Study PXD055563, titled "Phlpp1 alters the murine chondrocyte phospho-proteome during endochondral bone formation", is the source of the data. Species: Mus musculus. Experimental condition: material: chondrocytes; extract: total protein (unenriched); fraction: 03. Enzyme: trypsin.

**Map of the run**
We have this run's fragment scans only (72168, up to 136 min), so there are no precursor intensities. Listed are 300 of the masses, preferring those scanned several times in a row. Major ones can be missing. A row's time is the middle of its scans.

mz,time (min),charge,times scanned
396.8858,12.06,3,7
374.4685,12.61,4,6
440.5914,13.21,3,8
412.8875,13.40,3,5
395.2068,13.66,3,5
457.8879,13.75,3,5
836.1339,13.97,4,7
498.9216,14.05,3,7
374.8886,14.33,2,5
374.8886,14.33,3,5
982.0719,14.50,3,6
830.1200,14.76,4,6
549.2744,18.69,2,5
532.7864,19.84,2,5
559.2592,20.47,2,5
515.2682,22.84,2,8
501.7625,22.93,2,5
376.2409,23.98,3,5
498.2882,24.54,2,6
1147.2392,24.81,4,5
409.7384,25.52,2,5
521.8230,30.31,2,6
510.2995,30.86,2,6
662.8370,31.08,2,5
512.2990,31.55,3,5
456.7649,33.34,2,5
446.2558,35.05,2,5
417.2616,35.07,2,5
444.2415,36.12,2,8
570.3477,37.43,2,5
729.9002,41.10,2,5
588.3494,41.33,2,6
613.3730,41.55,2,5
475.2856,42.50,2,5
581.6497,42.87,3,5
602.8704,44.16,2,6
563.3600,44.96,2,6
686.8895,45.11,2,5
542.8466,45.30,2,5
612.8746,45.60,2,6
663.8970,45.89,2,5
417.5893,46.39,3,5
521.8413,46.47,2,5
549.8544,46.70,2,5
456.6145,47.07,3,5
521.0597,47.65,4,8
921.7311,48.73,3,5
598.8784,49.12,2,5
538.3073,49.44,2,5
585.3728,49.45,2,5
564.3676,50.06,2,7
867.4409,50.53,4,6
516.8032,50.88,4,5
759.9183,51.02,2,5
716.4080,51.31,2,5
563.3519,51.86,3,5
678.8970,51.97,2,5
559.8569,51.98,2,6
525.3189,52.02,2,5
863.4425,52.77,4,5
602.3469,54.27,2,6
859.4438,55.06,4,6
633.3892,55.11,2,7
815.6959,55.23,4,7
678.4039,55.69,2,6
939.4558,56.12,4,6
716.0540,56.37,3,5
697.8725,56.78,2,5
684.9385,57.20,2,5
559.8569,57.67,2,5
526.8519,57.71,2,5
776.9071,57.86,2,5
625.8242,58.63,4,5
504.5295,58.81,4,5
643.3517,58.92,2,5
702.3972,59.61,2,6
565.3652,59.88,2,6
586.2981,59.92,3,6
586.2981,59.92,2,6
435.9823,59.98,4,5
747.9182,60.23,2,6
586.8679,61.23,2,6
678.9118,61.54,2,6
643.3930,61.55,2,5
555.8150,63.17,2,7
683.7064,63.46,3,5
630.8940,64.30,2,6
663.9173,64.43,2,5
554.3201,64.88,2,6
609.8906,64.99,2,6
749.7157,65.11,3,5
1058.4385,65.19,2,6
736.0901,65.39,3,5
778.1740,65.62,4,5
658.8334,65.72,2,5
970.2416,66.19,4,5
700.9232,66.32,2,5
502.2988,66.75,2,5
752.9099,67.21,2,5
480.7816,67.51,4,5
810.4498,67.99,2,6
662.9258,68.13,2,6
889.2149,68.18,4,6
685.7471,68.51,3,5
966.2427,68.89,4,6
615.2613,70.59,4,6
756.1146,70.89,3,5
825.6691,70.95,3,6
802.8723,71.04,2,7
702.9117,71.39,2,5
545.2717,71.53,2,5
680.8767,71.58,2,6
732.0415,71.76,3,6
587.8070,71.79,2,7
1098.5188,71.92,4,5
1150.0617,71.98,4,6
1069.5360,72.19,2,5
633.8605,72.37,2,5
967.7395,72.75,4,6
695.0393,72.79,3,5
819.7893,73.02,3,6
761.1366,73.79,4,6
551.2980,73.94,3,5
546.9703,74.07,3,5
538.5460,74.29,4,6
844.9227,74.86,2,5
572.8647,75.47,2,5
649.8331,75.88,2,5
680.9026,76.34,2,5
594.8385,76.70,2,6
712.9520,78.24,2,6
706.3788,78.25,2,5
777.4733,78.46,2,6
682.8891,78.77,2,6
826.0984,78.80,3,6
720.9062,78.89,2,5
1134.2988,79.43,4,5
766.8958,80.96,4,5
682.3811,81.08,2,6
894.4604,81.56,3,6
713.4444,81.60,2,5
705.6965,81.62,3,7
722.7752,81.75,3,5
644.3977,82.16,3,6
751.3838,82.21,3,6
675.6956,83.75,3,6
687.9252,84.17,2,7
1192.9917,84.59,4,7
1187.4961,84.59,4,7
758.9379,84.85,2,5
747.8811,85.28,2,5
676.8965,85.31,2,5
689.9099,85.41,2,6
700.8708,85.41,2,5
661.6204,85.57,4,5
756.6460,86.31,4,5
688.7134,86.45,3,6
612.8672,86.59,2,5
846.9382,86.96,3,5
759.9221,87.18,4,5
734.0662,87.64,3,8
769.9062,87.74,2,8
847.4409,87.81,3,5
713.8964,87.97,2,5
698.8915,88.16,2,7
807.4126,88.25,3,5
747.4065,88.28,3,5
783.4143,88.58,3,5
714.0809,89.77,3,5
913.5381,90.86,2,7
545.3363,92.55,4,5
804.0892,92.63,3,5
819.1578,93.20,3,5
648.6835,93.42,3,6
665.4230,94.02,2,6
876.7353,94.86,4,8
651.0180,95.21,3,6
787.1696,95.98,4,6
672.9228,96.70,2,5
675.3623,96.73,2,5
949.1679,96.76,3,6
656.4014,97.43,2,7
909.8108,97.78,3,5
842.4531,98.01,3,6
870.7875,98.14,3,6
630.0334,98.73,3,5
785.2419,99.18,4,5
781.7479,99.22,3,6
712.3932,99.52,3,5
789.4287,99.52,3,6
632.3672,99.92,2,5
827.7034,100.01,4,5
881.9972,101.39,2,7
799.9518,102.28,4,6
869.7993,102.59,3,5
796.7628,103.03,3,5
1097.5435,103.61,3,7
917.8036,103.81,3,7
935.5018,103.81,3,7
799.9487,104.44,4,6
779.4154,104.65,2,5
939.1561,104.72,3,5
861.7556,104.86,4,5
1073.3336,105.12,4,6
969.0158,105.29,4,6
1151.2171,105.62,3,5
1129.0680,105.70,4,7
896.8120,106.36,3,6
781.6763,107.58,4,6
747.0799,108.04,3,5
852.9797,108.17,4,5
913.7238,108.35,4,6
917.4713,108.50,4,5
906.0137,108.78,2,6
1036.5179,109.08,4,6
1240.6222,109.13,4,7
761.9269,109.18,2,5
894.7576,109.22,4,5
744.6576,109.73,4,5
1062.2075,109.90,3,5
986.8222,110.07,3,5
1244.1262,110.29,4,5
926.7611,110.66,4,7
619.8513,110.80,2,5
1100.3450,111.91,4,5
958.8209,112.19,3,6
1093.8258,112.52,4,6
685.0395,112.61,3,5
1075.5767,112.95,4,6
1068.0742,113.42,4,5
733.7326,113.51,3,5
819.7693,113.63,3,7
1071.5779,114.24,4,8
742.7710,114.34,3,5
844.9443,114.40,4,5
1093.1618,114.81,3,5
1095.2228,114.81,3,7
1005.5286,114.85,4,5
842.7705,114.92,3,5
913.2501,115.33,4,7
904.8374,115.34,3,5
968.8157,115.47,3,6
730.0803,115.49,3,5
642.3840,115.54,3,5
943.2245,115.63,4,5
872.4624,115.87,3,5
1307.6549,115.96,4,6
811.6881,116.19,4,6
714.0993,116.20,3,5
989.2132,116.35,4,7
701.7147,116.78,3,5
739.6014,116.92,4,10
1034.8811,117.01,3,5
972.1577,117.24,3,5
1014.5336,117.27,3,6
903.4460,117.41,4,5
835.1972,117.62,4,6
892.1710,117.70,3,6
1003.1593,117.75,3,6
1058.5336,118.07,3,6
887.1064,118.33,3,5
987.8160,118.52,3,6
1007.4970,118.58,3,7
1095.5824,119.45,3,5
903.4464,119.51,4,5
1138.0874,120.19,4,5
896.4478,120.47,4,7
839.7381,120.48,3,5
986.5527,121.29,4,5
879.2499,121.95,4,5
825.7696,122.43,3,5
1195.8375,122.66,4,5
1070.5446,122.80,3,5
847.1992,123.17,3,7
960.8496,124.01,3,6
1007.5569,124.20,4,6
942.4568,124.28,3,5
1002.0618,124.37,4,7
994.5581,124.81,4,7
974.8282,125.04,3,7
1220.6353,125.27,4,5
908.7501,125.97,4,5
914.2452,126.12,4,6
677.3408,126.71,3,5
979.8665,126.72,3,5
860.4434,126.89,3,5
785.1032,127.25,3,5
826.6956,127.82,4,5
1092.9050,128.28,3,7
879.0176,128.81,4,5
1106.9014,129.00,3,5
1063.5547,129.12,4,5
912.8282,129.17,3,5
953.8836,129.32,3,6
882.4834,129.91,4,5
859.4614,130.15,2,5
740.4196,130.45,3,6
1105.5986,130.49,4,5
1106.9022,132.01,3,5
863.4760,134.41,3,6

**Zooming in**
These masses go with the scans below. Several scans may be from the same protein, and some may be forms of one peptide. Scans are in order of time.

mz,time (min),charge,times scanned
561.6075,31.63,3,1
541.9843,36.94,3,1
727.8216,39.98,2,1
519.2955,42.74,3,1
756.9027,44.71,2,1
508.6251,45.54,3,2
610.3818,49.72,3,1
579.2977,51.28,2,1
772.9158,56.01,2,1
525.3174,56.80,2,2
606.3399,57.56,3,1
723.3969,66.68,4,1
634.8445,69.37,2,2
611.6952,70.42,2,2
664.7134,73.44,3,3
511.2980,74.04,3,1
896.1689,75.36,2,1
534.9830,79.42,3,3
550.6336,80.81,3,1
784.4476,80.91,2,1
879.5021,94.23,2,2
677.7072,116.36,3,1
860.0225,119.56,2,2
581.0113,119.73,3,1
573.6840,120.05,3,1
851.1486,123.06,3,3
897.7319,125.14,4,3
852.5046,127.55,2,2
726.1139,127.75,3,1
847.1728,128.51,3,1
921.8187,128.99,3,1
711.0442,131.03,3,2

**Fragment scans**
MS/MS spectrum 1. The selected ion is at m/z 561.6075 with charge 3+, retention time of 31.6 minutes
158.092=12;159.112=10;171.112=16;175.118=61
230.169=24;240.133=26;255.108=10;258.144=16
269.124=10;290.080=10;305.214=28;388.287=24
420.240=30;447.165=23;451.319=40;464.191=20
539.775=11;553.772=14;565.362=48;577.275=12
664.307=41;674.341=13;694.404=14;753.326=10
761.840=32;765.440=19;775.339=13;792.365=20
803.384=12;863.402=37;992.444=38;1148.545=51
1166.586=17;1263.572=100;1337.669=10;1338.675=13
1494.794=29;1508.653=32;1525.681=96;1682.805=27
Top candidate: (tmtpro)-DDREAQSIC(cam)ER
How sure: confident, 99%
Annotated peaks: {"y1-NH3": 158.09, "y1": 175.12, "int(C(cam)E)": 290.08, "whole tag": 305.21, "b1": 420.24, "y3-NH3": 447.17, "y3": 464.19, "b7²⁺": 553.77, "y4": 577.28, "y5": 664.31, "b3-NH3": 674.34, "y6-NH3": 775.34, "y6": 792.37, "b4-NH3": 803.38, "y7": 863.40, "y8": 992.44, "y9": 1148.55, "y10": 1263.57, "parent": 1682.81}

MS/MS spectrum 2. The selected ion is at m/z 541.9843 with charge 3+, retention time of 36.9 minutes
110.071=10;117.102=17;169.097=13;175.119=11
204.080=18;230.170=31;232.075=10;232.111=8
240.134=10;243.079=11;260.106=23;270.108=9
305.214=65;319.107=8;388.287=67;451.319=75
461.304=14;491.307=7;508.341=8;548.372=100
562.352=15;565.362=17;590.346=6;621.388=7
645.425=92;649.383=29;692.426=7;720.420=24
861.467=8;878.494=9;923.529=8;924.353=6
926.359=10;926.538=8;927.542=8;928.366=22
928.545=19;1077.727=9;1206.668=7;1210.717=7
Top candidate: VC(cam)ASEK(tmtpro)PPK(tmtpro)
How sure: confident, 99%
Annotated peaks: {"a2": 232.11, "b2": 260.11, "whole tag": 305.21, "int(C(cam)AS)": 319.11, "y1": 451.32, "y2": 548.37, "y3": 645.43, "int(SEK(tmtpro))": 649.38, "int(ASEK(tmtpro))": 720.42, "y4": 1077.73}

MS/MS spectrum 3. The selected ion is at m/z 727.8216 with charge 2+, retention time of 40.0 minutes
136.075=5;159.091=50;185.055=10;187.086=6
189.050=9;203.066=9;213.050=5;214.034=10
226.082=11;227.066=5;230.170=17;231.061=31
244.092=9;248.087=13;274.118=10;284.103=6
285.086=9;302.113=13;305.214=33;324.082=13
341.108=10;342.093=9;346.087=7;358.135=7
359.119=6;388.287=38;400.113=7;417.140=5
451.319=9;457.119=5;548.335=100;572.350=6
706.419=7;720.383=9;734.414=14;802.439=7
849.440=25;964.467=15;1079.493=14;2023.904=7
Top candidate: K(tmtpro)DWDDDQND
How sure: fairly confident, 90%
Annotated peaks: {"imm. W": 159.09, "y2-NH3": 231.06, "int(DQ)": 244.09, "y2": 248.09, "int(DW-CO)": 274.12, "int(DW)": 302.11, "whole tag": 305.21, "int(DDD)": 346.09, "y3-H2O": 358.14, "y3-NH3": 359.12, "int(DWD)": 417.14, "b2": 548.34, "a3": 706.42, "b3": 734.41, "b4": 849.44, "b5": 964.47, "b6": 1079.49}

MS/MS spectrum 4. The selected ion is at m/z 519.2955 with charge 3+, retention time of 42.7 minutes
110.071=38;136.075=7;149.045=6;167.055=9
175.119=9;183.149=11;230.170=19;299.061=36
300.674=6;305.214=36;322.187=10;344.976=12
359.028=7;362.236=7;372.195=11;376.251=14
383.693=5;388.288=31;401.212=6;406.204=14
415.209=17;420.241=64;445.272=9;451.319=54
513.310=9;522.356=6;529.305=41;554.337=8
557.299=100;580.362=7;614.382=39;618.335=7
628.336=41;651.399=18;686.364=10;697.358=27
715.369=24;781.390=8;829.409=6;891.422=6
Top candidate: (tmtpro)-DHASNIYK(tmtpro)
How sure: confident, 99%
Annotated peaks: {"imm. H": 110.07, "imm. Y": 136.08, "whole tag": 305.21, "b5-H2O²⁺": 406.20, "b5²⁺": 415.21, "b1": 420.24, "y1": 451.32, "a2": 529.31, "b2": 557.30, "y2": 614.38, "b3": 628.34, "b4-H2O": 697.36, "b4": 715.37, "b5": 829.41}

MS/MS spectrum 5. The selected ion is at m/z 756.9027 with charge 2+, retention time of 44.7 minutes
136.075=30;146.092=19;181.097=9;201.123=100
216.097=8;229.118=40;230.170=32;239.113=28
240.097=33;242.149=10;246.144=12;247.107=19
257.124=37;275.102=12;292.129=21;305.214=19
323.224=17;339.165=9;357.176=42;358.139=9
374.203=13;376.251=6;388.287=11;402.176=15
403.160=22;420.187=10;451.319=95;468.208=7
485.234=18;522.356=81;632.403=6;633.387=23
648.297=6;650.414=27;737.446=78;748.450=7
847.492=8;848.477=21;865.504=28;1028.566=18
Top candidate: DLQQYQSQAK(tmtpro)
How sure: confident, 99%
Annotated peaks: {"imm. Y": 136.08, "a2": 201.12, "int(QS)": 216.10, "b2": 229.12, "int(LQ)": 242.15, "int(QQ)": 257.12, "int(QY)": 292.13, "whole tag": 305.21, "b3-H2O": 339.17, "b3": 357.18, "int(QQY)": 420.19, "y1": 451.32, "b4-NH3": 468.21, "b4": 485.23, "y2": 522.36, "y3-H2O": 632.40, "y3-NH3": 633.39, "b5": 648.30, "y3": 650.41, "y4": 737.45, "y5-H2O": 847.49, "y5-NH3": 848.48, "y5": 865.50, "y6": 1028.57}

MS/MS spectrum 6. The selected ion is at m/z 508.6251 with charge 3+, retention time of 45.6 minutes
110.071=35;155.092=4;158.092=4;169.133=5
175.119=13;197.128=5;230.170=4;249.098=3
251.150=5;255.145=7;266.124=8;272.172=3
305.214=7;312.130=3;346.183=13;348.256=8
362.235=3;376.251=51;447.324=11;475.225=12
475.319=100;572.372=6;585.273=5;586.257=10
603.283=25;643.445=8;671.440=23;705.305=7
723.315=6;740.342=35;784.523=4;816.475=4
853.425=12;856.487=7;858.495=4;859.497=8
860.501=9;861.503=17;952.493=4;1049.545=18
Top candidate: (tmtpro)-AVPVIHQEGNR
How sure: confident, 99%
Annotated peaks: {"imm. H": 110.07, "y1-NH3": 158.09, "int(VP-CO)": 169.13, "y1": 175.12, "int(VP)": 197.13, "int(IH)": 251.15, "int(HQ)": 266.12, "whole tag": 305.21, "y3": 346.18, "a1": 348.26, "b1": 376.25, "a2": 447.32, "y4": 475.23, "b2": 475.32, "b3": 572.37, "y5-H2O": 585.27, "y5-NH3": 586.26, "y5": 603.28, "a4": 643.45, "b4": 671.44, "y6-NH3": 723.32, "y6": 740.34, "b5": 784.52, "y7": 853.43, "y8": 952.49, "y9": 1049.55}

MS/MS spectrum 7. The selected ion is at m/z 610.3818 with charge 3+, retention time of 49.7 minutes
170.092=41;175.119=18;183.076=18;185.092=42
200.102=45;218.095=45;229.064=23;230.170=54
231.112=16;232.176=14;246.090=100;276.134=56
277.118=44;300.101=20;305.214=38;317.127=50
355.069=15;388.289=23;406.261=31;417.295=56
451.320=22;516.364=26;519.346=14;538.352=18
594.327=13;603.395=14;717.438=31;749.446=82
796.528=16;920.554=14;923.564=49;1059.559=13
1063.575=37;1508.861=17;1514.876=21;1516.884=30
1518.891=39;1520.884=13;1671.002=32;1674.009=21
Top candidate: (tmtpro)-TLK(tmtpro)EPNSK(tmtpro)
How sure: fairly confident, 90%
Annotated peaks: {"whole tag": 305.21, "b1": 406.26, "y1": 451.32, "b2": 519.35, "y2": 538.35, "y4": 749.45}

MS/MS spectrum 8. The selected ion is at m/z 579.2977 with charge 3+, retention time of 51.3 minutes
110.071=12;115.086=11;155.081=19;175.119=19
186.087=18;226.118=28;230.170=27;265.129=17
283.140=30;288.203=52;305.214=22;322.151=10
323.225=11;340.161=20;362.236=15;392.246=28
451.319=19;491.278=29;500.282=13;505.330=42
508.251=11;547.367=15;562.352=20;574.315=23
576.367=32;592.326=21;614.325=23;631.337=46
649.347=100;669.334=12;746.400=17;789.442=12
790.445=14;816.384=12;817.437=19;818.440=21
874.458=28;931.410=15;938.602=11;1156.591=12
Top candidate: (tmtpro)-SLATQDSDNPDLR
How sure: confident, 99%
Annotated peaks: {"y1": 175.12, "y2": 288.20, "whole tag": 305.21, "b1": 392.25, "y4": 500.28, "b2": 505.33, "b3": 576.37, "y5": 614.33, "y7": 816.38, "y8": 931.41}

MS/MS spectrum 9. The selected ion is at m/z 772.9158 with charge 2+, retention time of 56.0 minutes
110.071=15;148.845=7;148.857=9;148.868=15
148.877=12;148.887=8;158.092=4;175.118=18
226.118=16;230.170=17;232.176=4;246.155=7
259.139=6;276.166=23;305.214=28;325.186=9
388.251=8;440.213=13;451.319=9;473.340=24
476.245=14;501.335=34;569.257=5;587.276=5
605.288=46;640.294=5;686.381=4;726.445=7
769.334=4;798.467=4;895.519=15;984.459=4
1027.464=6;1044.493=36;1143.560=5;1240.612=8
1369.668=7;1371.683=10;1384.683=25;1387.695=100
Top candidate: (tmtpro)-PVPQVDEAETR
How sure: confident, 99%
Annotated peaks: {"y1-NH3": 158.09, "y1": 175.12, "y2-NH3": 259.14, "y2": 276.17, "whole tag": 305.21, "int(VPQ)": 325.19, "int(PQVD)": 440.21, "a2": 473.34, "y4": 476.25, "b2": 501.34, "int(PQVDE)": 569.26, "y5-H2O": 587.28, "y5": 605.29, "int(PQVDEA)": 640.29, "b4": 726.45, "y9-NH3": 1027.46, "y9": 1044.49, "y10": 1143.56}

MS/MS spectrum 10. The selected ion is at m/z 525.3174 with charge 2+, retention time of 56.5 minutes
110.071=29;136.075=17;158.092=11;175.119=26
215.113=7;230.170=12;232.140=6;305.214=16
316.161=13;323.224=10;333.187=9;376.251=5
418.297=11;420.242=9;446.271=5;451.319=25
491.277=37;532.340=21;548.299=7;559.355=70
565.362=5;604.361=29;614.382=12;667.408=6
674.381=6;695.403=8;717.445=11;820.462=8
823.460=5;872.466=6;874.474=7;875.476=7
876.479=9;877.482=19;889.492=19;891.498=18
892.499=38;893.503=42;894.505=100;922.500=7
Top candidate: (tmtpro)-ADIITGR
How sure: confident, 99%
Annotated peaks: {"y1-NH3": 158.09, "y1": 175.12, "y2-NH3": 215.11, "y2": 232.14, "whole tag": 305.21, "y3-NH3": 316.16, "y3": 333.19, "b1": 376.25, "y4": 446.27, "b2": 491.28, "y5": 559.36, "b3": 604.36, "y6": 674.38, "b4": 717.45}

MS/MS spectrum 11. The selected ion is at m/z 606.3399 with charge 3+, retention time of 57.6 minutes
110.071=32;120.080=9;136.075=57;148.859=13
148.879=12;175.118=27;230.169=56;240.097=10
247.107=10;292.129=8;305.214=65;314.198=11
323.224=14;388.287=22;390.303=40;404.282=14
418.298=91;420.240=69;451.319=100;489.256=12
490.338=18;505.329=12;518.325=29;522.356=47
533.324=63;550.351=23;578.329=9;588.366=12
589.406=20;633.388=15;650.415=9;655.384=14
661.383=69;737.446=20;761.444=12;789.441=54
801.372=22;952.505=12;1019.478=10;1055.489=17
Relative to scan 5, this peptide measures about 304.21 Da heavier. Shared peaks include that scan's y1, y2, y3 and y4. Shifted by that mass: that scan's b2 to 533.32, b3 to 661.38, b4 to 789.44, b5 to 952.51.
Top candidate: (tmtpro)-DLQQYQSQAK(tmtpro)
How sure: confident, 99%
Annotated peaks: {"imm. Y": 136.08, "int(QY)": 292.13, "whole tag": 305.21, "b1": 420.24, "y1": 451.32, "a2": 505.33, "y2": 522.36, "b2": 533.32, "a3": 633.39, "y3": 650.42, "b3": 661.38, "y4": 737.45, "a4": 761.44, "b4": 789.44, "b5": 952.51}

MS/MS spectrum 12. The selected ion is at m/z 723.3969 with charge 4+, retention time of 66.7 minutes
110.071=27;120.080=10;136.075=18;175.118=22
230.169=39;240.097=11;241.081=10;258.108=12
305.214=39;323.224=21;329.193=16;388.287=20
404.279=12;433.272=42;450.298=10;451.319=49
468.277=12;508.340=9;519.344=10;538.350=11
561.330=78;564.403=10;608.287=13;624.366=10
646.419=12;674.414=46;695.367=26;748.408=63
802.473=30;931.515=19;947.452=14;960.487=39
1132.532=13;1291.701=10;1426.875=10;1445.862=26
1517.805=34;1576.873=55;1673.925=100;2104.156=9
Top candidate: (tmtpro)-QQLQEQSAPPSK(tmtpro)PDGQLQFR
How sure: confident, 99%
Annotated peaks: {"imm. F": 120.08, "y1": 175.12, "int(QE-H2O)": 240.10, "int(QE)": 258.11, "whole tag": 305.21, "b1": 433.27, "b2": 561.33, "a3": 646.42, "b3": 674.41, "y6": 748.41, "b4": 802.47, "b5": 931.52, "y8": 960.49, "y11": 1576.87, "y12": 1673.93}

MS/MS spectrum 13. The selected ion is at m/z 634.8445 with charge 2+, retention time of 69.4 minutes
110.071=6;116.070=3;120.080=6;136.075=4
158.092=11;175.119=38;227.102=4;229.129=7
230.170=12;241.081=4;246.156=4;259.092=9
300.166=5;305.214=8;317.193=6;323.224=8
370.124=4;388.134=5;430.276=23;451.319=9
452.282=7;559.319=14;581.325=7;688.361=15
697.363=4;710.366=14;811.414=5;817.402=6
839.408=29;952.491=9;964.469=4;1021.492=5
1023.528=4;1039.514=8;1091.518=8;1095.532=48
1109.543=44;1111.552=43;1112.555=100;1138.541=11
Top candidate: (tmtpro)-FEEELAAR
How sure: confident, 99%
Annotated peaks: {"imm. F": 120.08, "y1-NH3": 158.09, "y1": 175.12, "y2-NH3": 229.13, "y2": 246.16, "y3-NH3": 300.17, "whole tag": 305.21, "y3": 317.19, "int(EEE-H2O)": 370.12, "int(EEE)": 388.13, "y4": 430.28, "b1": 452.28, "y5": 559.32, "b2": 581.33, "y6": 688.36, "b3": 710.37, "a4": 811.41, "y7": 817.40, "b4": 839.41, "b5": 952.49, "b6": 1023.53}

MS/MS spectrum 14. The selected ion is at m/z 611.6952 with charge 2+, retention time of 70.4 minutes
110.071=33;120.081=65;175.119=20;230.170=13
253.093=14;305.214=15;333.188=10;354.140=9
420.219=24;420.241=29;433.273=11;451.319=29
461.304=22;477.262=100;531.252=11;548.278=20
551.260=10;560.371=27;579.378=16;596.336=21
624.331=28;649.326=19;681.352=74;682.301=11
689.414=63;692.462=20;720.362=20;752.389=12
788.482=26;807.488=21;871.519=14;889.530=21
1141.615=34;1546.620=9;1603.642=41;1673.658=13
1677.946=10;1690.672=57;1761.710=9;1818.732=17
Top candidate: none found
Seems to contain ions of: (tmtpro)-GVVEVTHDLQK(tmtpro), 3+, precursor 611.70. Ions: y1 451.32, b2 461.30, b3 560.37, y2 579.38, b4 689.41, y3 692.46, b5 788.48, y4 807.49, b6 889.53, b8 1141.62

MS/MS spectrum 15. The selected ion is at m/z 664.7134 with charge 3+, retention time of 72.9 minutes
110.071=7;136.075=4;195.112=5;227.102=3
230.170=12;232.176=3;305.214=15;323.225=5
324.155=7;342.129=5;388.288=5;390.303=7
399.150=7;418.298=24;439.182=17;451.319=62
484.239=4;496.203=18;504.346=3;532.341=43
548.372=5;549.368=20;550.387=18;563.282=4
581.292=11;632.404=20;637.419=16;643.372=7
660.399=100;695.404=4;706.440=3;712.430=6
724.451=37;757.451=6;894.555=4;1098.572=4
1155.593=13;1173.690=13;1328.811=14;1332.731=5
Top candidate: (tmtpro)-LNQPPEDGISSVK(tmtpro)
How sure: confident, 99%
Annotated peaks: {"int(PP)": 195.11, "int(PE)": 227.10, "whole tag": 305.21, "int(PPE)": 324.16, "int(PED)": 342.13, "a1": 390.30, "int(PEDG)": 399.15, "b1": 418.30, "int(PPED)": 439.18, "y1": 451.32, "int(PPEDG)": 496.20, "a2": 504.35, "b2": 532.34, "y2": 550.39, "a3": 632.40, "y3": 637.42, "b3-NH3": 643.37, "b3": 660.40, "y4-H2O": 706.44, "y4": 724.45, "b4": 757.45, "y6": 894.56, "b7": 1098.57, "b8": 1155.59, "y10": 1332.73}

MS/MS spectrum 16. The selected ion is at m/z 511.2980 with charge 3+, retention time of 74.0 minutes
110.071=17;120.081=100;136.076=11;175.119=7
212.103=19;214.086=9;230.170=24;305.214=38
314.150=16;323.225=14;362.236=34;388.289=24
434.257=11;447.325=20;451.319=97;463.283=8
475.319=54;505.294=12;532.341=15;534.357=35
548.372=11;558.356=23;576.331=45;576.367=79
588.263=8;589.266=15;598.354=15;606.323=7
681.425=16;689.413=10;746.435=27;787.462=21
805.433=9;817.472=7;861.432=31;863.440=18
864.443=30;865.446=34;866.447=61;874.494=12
Top candidate: (tmtpro)-GITPNFM(ox)K(tmtpro)
How sure: confident, 99%
Annotated peaks: {"imm. F": 120.08, "int(PN)": 212.10, "whole tag": 305.21, "b1": 362.24, "a2": 447.33, "y1": 451.32, "b2": 475.32, "parent-H2O³⁺": 505.29, "y2-CH4SO": 534.36, "a3": 548.37, "b3-H2O": 558.36, "b3": 576.37, "y2": 598.35, "y3-CH4SO": 681.43, "b5": 787.46}

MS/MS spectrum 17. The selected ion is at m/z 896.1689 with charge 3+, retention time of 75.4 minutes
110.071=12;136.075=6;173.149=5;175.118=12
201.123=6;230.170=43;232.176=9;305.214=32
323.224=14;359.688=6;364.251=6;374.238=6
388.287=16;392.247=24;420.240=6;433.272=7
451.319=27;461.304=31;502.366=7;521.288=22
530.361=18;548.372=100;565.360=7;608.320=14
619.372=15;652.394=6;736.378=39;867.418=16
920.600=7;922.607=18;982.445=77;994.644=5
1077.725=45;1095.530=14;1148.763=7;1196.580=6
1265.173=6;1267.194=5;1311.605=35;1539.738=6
Top candidate: (tmtpro)-SESQMDITDINAPK(tmtpro)PK(tmtpro)
How sure: confident, 99%
Annotated peaks: {"whole tag": 305.21, "a1": 364.25, "b1": 392.25, "y1": 451.32, "b2": 521.29, "y2-H2O": 530.36, "y2": 548.37, "b3": 608.32, "b4": 736.38, "b5": 867.42, "b6": 982.45, "y4": 1077.73, "b7": 1095.53, "y5": 1148.76, "b8": 1196.58, "b9": 1311.61}

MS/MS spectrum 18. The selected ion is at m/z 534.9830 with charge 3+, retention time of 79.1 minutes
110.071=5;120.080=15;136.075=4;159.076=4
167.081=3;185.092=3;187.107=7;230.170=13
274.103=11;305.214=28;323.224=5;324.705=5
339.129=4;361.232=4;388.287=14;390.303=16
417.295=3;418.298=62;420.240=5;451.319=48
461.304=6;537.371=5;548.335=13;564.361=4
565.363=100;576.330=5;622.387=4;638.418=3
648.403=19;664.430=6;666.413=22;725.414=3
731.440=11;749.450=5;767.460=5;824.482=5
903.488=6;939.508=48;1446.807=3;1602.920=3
Top candidate: (tmtpro)-IFTTGDVNK(tmtpro)
How sure: confident, 99%
Annotated peaks: {"imm. F": 120.08, "int(TG)": 159.08, "int(TGD)": 274.10, "whole tag": 305.21, "a1": 390.30, "b1": 418.30, "y1": 451.32, "a2": 537.37, "y2-NH3": 548.34, "b2": 565.36, "a3": 638.42, "b3-H2O": 648.40, "y3": 664.43, "b3": 666.41, "b4-H2O": 749.45, "b4": 767.46, "b5": 824.48, "b6": 939.51}

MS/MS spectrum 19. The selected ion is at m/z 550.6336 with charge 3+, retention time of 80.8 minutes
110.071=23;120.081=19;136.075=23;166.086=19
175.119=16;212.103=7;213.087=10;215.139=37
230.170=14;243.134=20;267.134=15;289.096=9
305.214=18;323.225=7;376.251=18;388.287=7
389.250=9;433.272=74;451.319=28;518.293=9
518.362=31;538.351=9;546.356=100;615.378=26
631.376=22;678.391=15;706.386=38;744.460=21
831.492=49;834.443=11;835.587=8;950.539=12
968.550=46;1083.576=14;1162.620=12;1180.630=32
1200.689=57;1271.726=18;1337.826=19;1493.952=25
Top candidate: no reliable match

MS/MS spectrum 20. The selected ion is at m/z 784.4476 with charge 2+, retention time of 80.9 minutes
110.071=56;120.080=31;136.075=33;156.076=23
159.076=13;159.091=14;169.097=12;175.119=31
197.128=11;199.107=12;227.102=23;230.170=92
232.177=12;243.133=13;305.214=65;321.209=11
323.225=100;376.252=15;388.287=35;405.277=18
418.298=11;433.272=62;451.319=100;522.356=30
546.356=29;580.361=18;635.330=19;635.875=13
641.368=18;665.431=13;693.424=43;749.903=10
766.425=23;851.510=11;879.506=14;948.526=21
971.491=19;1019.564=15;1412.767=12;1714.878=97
Top candidate: not identified

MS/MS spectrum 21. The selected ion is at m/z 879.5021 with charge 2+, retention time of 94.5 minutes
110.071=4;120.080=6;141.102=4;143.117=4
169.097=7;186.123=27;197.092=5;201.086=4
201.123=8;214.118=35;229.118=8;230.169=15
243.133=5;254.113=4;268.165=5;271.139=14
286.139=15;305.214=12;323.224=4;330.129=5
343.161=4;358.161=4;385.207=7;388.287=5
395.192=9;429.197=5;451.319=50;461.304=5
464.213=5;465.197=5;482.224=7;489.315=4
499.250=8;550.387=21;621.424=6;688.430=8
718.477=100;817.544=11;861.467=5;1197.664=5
Top candidate: NVGLDIEAEVPAVK(tmtpro)
How sure: confident, 99%
Annotated peaks: {"int(PA-CO)": 141.10, "int(PA)": 169.10, "a2": 186.12, "b2-NH3": 197.09, "int(EA)": 201.09, "int(LD-CO)": 201.12, "b2": 214.12, "int(LD)": 229.12, "int(IE)": 243.13, "b3-NH3": 254.11, "int(VPA)": 268.17, "b3": 271.14, "int(GLD)": 286.14, "whole tag": 305.21, "int(EAE)": 330.13, "int(DIE)": 358.16, "int(VGLD)": 385.21, "int(DIEA)": 429.20, "y1": 451.32, "b5-NH3": 482.22, "b5": 499.25, "y2": 550.39, "y3": 621.42, "y4": 718.48, "y5": 817.54}

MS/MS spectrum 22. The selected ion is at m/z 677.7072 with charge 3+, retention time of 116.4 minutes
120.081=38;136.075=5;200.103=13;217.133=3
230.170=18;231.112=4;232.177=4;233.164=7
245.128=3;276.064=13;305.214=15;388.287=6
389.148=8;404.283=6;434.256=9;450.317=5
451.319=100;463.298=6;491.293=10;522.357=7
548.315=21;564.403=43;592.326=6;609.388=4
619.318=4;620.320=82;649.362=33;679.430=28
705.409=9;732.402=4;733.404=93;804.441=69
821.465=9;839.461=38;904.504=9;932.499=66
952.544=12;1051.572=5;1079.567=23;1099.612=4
Top candidate: (tmtpro)-EGEIAQFLC(cam)DIK(tmtpro)
How sure: confident, 99%
Annotated peaks: {"imm. F": 120.08, "int(AQ)": 200.10, "int(C(cam)D)": 276.06, "whole tag": 305.21, "int(LC(cam)D)": 389.15, "b1": 434.26, "y1": 451.32, "y2": 564.40, "a3": 592.33, "b3": 620.32, "y3": 679.43, "a4": 705.41, "b4": 733.40, "b5": 804.44, "y4": 839.46, "a6": 904.50, "b6": 932.50, "y5": 952.54, "a7": 1051.57, "b7": 1079.57, "y6": 1099.61}

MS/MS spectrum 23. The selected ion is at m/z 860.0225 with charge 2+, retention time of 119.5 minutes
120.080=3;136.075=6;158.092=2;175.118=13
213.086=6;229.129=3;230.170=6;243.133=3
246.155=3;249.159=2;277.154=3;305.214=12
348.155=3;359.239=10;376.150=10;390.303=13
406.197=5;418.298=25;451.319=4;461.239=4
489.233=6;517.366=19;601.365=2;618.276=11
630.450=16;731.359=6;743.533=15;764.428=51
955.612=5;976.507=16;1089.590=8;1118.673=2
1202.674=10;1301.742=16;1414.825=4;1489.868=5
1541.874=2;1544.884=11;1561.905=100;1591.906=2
Top candidate: (tmtpro)-IVILPDYLEIAR
How sure: confident, 99%
Annotated peaks: {"imm. Y": 136.08, "y1-NH3": 158.09, "y1": 175.12, "int(PD)": 213.09, "y2-NH3": 229.13, "int(LE)": 243.13, "y2": 246.16, "int(YL-CO)": 249.16, "int(YL)": 277.15, "whole tag": 305.21, "y3": 359.24, "int(PDY)": 376.15, "a1": 390.30, "int(YLE)": 406.20, "b1": 418.30, "int(LPDY)": 489.23, "b2": 517.37, "y5": 601.37, "int(PDYLE)": 618.28, "b3": 630.45, "int(PDYLEI)": 731.36, "b4": 743.53, "y6": 764.43, "b6": 955.61, "y8": 976.51, "y9": 1089.59, "b7": 1118.67, "y10": 1202.67, "y11": 1301.74}

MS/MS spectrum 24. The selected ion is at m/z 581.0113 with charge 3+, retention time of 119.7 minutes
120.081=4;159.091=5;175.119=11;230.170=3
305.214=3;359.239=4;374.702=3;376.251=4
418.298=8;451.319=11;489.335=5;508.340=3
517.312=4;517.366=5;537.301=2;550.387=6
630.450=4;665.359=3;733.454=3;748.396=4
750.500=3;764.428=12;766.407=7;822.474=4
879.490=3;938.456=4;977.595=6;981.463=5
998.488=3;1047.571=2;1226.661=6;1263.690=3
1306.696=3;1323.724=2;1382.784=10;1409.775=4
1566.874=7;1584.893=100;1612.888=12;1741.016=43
Relative to scan 23, this peptide measures about 21.98 Da heavier. Shared peaks include scan 23's b1, b2, b3, y1, y3 and y6. Shifted by that mass: that scan's b6 to 977.60, y8 to 998.49, y11 to 1323.72.
Top candidate: (tmtpro)-IVILPDYLEIAR and a sodium ion in place of a proton (+21.982 Da), position not fixed by the fragments
How sure: fairly confident, 90%
Annotated peaks: {"y1": 175.12, "whole tag": 305.21, "y3": 359.24, "b1": 418.30, "b2": 517.37, "b3": 630.45, "y6": 764.43, "b6": 977.60, "y8-NH3": 981.46, "y8": 998.49, "y11-NH3": 1306.70, "y11": 1323.72, "b9": 1382.78, "parent": 1741.02}

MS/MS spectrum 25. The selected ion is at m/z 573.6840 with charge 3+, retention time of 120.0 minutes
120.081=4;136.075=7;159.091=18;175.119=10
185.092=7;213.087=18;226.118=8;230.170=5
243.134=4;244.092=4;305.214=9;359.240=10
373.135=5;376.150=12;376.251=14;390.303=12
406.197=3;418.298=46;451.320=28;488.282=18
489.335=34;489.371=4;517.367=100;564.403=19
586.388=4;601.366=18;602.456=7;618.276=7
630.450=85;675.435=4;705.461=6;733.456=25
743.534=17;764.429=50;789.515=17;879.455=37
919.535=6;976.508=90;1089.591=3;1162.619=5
Same neutral mass as scan 23, at another charge. Recurring here: scan 23's b3, b4, y1, y3, y5, y6, y8 and y9.
Top candidate: (tmtpro)-IVILPDYLEIAR
How sure: confident, 99%
Annotated peaks: {"imm. Y": 136.08, "y1": 175.12, "int(PD-CO)": 185.09, "int(PD)": 213.09, "int(LE)": 243.13, "whole tag": 305.21, "y3": 359.24, "int(PDY)": 376.15, "a1": 390.30, "int(YLE)": 406.20, "b1": 418.30, "y4": 488.28, "a2": 489.37, "b2": 517.37, "y5": 601.37, "a3": 602.46, "int(PDYLE)": 618.28, "b3": 630.45, "b4": 743.53, "y6": 764.43, "y7": 879.46, "y8": 976.51, "y9": 1089.59}

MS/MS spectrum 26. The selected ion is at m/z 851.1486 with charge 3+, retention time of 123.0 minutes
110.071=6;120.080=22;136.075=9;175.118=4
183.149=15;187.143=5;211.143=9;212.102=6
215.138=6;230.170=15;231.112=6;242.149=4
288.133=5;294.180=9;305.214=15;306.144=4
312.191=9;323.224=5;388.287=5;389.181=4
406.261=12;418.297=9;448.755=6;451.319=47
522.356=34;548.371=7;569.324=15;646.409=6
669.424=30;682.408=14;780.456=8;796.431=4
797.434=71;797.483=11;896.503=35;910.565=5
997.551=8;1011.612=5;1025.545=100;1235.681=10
Top candidate: (tmtpro)-TYLDVEPITGFTLQFAK(tmtpro)
How sure: confident, 99%
Annotated peaks: {"imm. F": 120.08, "imm. Y": 136.08, "int(PI-CO)": 183.15, "int(IT-CO)": 187.14, "int(PI)": 211.14, "int(IT)": 215.14, "int(LQ)": 242.15, "int(TGF-H2O)": 288.13, "int(PIT-H2O)": 294.18, "whole tag": 305.21, "int(TGF)": 306.14, "int(PIT)": 312.19, "b1": 406.26, "y1": 451.32, "y2": 522.36, "b2": 569.32, "y3": 669.42, "b3": 682.41, "y4-NH3": 780.46, "b4": 797.43, "y4": 797.48, "b5": 896.50, "y5": 910.57, "a6": 997.55, "y6": 1011.61, "b6": 1025.55, "b8": 1235.68}

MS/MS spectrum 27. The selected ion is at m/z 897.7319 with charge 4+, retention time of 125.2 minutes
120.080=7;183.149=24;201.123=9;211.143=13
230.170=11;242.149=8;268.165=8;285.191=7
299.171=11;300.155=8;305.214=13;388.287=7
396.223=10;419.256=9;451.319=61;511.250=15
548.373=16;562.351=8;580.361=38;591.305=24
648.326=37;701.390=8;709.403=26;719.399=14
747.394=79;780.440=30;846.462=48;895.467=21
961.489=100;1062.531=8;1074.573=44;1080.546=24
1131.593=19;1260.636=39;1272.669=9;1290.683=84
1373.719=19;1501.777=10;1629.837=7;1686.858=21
Top candidate: (tmtpro)-NGDGVVDIGELQQGLQSLGIPLGQDAEEK(tmtpro)
How sure: confident, 99%
Annotated peaks: {"int(IP-CO)": 183.15, "int(SL)": 201.12, "int(IP)": 211.14, "int(LQ)": 242.15, "int(GIP)": 268.17, "int(QGL)": 299.17, "int(IGE)": 300.16, "whole tag": 305.21, "int(PLGQ)": 396.22, "b1": 419.26, "y1": 451.32, "int(PLGQD)": 511.25, "y2-H2O": 562.35, "y2": 580.36, "b3": 591.31, "b4": 648.33, "y3": 709.40, "a5": 719.40, "b5": 747.39, "y4": 780.44, "b6": 846.46, "y5": 895.47, "b7": 961.49, "y7-H2O": 1062.53, "b8": 1074.57, "y7": 1080.55, "b9": 1131.59, "b10": 1260.64, "y9-H2O": 1272.67, "y9": 1290.68, "b11": 1373.72, "b12": 1501.78, "b13": 1629.84, "b14": 1686.86}

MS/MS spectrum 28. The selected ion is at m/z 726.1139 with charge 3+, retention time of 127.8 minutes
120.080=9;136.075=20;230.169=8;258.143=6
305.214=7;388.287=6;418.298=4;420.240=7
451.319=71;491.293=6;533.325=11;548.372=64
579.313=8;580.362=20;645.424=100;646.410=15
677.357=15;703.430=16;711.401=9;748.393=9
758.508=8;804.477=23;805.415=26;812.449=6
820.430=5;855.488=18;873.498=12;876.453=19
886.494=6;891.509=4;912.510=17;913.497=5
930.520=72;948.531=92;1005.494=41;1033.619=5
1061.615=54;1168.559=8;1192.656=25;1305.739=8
Top candidate: (tmtpro)-DLLGTSGLMLLLPPK(tmtpro)
How sure: confident, 99%
Annotated peaks: {"int(SGL)": 258.14, "whole tag": 305.21, "b1": 420.24, "y1": 451.32, "b2": 533.33, "y2": 548.37, "y3": 645.42, "b3": 646.41, "b4": 703.43, "y4": 758.51, "b5": 804.48, "b6-H2O": 873.50, "b6": 891.51, "b7-H2O": 930.52, "b7": 948.53, "a8": 1033.62, "b8": 1061.62, "b9": 1192.66, "b10": 1305.74}
Likely co-fragmented peptide: (tmtpro)-WGEAGAEYVVESTGVFTTMEK(tmtpro), 4+, precursor 725.62. Ions: y2 580.36, b3 677.36, y3 711.40, b4 748.39, b5 805.42, y4 812.45, b6 876.45, y5 913.50, b7 1005.49, b8 1168.56

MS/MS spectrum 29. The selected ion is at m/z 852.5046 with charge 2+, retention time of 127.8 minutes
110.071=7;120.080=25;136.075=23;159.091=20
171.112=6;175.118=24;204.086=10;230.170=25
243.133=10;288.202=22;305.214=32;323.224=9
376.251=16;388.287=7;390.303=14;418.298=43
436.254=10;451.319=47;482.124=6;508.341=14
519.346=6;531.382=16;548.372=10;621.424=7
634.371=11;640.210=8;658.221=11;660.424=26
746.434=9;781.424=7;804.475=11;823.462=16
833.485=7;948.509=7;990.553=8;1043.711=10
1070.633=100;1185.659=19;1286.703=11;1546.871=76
Top candidate: (tmtpro)-LTN(deam)GIWILAELR
How sure: confident, 99%
Annotated peaks: {"imm. W": 159.09, "y1": 175.12, "y2": 288.20, "whole tag": 305.21, "a1": 390.30, "b1": 418.30, "b2": 519.35, "b3": 634.37, "b5": 804.48, "b6": 990.55, "y9": 1070.63, "y10": 1185.66, "y11": 1286.70}

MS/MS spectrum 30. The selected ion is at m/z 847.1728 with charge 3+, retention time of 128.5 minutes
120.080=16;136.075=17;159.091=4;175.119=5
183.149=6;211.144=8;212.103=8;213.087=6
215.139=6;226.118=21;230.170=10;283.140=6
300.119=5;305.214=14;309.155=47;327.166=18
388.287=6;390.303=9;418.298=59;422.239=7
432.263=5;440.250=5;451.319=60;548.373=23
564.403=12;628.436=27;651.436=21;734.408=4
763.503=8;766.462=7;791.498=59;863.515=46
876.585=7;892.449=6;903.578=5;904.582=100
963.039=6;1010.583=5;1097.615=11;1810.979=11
Top candidate: (tmtpro)-LPLYLPQTLVSFPDSIK(tmtpro)
How sure: confident, 99%
Annotated peaks: {"imm. F": 120.08, "imm. Y": 136.08, "int(PL-CO)": 183.15, "int(PL)": 211.14, "int(PD)": 213.09, "int(TL)": 215.14, "int(PQ)": 226.12, "int(PDS)": 300.12, "whole tag": 305.21, "int(PQT-H2O)": 309.16, "int(PQT)": 327.17, "a1": 390.30, "b1": 418.30, "y5²⁺": 432.26, "int(LPQT)": 440.25, "y1": 451.32, "y2": 564.40, "b3": 628.44, "y3": 651.44, "a4": 763.50, "y4": 766.46, "b4": 791.50, "y5": 863.52, "a5": 876.59, "b5": 904.58, "y6": 1010.58, "y7": 1097.62}

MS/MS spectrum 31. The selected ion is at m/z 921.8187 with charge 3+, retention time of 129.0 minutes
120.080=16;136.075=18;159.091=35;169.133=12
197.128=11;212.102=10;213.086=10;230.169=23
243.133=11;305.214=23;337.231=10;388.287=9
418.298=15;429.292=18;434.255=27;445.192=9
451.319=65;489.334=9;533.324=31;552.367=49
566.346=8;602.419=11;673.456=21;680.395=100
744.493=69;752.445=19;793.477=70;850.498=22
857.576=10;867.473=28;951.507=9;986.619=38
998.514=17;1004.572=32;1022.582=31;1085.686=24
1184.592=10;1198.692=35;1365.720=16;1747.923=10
Top candidate: (tmtpro)-EVFIQTLDDLTWMDAETK(tmtpro)
How sure: confident, 99%
Annotated peaks: {"imm. F": 120.08, "imm. W": 159.09, "whole tag": 305.21, "b1": 434.26, "int(TLDD)": 445.19, "y1": 451.32, "b2": 533.32, "y2": 552.37, "b3": 680.40, "y4": 752.45, "b4": 793.48, "y5": 867.47, "y6": 998.51, "b6-H2O": 1004.57, "b6": 1022.58, "y7": 1184.59, "b9": 1365.72, "b12-H2O": 1747.92}
Likely co-fragmented peptide: (tmtpro)-IAIAALEVLEEENLAENADK(tmtpro), 3+, precursor 921.85. Ions: b2 489.33, y2 566.35, b3 602.42, b4 673.46, b5 744.49, b6 857.58, y6 951.51, b7 986.62, b8 1085.69

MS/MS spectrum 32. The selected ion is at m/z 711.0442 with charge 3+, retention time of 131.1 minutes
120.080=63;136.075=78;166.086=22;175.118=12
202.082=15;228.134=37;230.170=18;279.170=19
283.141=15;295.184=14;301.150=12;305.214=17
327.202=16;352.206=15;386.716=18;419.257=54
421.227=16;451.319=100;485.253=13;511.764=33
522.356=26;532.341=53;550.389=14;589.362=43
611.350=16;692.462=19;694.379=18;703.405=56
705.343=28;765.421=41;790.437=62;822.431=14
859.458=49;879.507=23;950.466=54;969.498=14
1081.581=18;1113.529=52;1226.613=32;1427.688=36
Top candidate: (tmtpro)-NLGNSC(cam)YLNSVVQVLF
How sure: confident, 99%
Annotated peaks: {"imm. F": 120.08, "imm. Y": 136.08, "y1": 166.09, "int(NS)": 202.08, "int(LN)": 228.13, "y2": 279.17, "int(NSV-H2O)": 283.14, "int(NSV)": 301.15, "whole tag": 305.21, "int(VVQ)": 327.20, "b1": 419.26, "b2": 532.34, "b3": 589.36, "b4": 703.41, "b5": 790.44, "b6": 950.47, "b7": 1113.53, "b8": 1226.61, "b10": 1427.69}

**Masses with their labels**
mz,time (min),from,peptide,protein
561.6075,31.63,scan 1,(tmtpro)-DDREAQSIC(cam)ER,Ap2b1 (or a close relative)
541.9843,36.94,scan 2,VC(cam)ASEK(tmtpro)PPK(tmtpro),Usp5
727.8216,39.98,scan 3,K(tmtpro)DWDDDQND,Cct8
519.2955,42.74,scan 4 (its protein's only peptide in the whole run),(tmtpro)-DHASNIYK(tmtpro),Cd151 (rests on one peptide)
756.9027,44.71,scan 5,DLQQYQSQAK(tmtpro),Sec22b
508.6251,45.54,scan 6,(tmtpro)-AVPVIHQEGNR,Aip
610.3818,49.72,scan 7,(tmtpro)-TLK(tmtpro)EPNSK(tmtpro),Epb41l1
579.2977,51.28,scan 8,(tmtpro)-SLATQDSDNPDLR,Ap2b1 (or a close relative)
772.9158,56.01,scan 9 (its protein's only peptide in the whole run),(tmtpro)-PVPQVDEAETR,Utp3 (rests on one peptide)
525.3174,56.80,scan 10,(tmtpro)-ADIITGR,Epb41l1
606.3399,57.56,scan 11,(tmtpro)-DLQQYQSQAK(tmtpro),Sec22b
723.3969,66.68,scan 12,(tmtpro)-QQLQEQSAPPSK(tmtpro)PDGQLQFR,Nucb1
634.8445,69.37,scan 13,(tmtpro)-FEEELAAR,Nucb1
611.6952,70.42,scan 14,not assigned,-
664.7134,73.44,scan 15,(tmtpro)-LNQPPEDGISSVK(tmtpro),Bub3
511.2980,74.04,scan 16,(tmtpro)-GITPNFM(ox)K(tmtpro),Slc25a24
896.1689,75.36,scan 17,(tmtpro)-SESQMDITDINAPK(tmtpro)PK(tmtpro),Mme
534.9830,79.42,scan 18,(tmtpro)-IFTTGDVNK(tmtpro),Slc25a24
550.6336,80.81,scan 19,not assigned,-
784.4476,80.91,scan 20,not assigned,-
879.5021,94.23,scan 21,NVGLDIEAEVPAVK(tmtpro),Cct8
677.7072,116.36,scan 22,(tmtpro)-EGEIAQFLC(cam)DIK(tmtpro),Aip
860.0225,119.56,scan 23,(tmtpro)-IVILPDYLEIAR,Usp5
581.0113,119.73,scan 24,(tmtpro)-IVILPDYLEIAR + a sodium ion in place of a proton (+21.982 Da) (site open),Usp5
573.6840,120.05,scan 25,(tmtpro)-IVILPDYLEIAR,Usp5
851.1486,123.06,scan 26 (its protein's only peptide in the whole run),(tmtpro)-TYLDVEPITGFTLQFAK(tmtpro),Cd36 (rests on one peptide)
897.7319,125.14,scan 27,(tmtpro)-NGDGVVDIGELQQGLQSLGIPLGQDAEEK(tmtpro),Slc25a24
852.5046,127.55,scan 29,(tmtpro)-LTN(deam)GIWILAELR,Ap2b1
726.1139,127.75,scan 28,(tmtpro)-DLLGTSGLMLLLPPK(tmtpro),Mcm3ap
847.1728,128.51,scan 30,(tmtpro)-LPLYLPQTLVSFPDSIK(tmtpro),Mcm3ap
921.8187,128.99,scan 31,(tmtpro)-EVFIQTLDDLTWMDAETK(tmtpro),Mme
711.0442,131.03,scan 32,(tmtpro)-NLGNSC(cam)YLNSVVQVLF,Usp5

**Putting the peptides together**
- Scans 1, 8 and 29: 3 peptides of AP-2 complex subunit beta (Ap2b1, Q9DBG3). These scans cover residues 233-243, 508-520 and 893-904 of its 937 residues. 2 of the peptides could also come from a close relative.
- Scans 2, 23, 24, 25 and 32: 3 peptides of Ubiquitin carboxyl-terminal hydrolase 5 (Usp5, P56399). These scans cover residues 122-133, 330-345 and 837-845 of its 858 residues.
- Scans 3 and 21: 2 peptides of T-complex protein 1 subunit theta (Cct8, P42932). These scans cover residues 477-490 and 540-548 of its 548 residues.
- Scans 6 and 22: 2 peptides of AH receptor-interacting protein (Aip, O08915). These scans cover residues 82-93 and 178-188 of its 330 residues.
- Scans 7 and 10: 2 peptides of Erythrocyte membrane protein band 4.1 like 1 (Epb41l1, E9PV14). These scans cover residues 198-204 and 516-523 of its 1556 residues.
- Scans 12 and 13: 2 peptides of Nucleobindin-1 (Nucb1, Q02819). These scans cover residues 349-356 and 400-419 of its 459 residues.
- Scans 16, 18 and 27: 3 peptides of Mitochondrial adenyl nucleotide antiporter SLC25A24 (Slc25a24, Q8BMD8). These scans cover residues 34-71 and 444-451 of its 475 residues.
- Scans 17 and 31: 2 peptides of Neprilysin (Mme, Q61391). These scans cover residues 4-19 and 449-466 of its 750 residues.
- Scans 28 and 30: 2 peptides of Germinal-center associated nuclear protein (Mcm3ap, Q9WUU9). These scans cover residues 1441-1455 and 1891-1907 of its 1971 residues.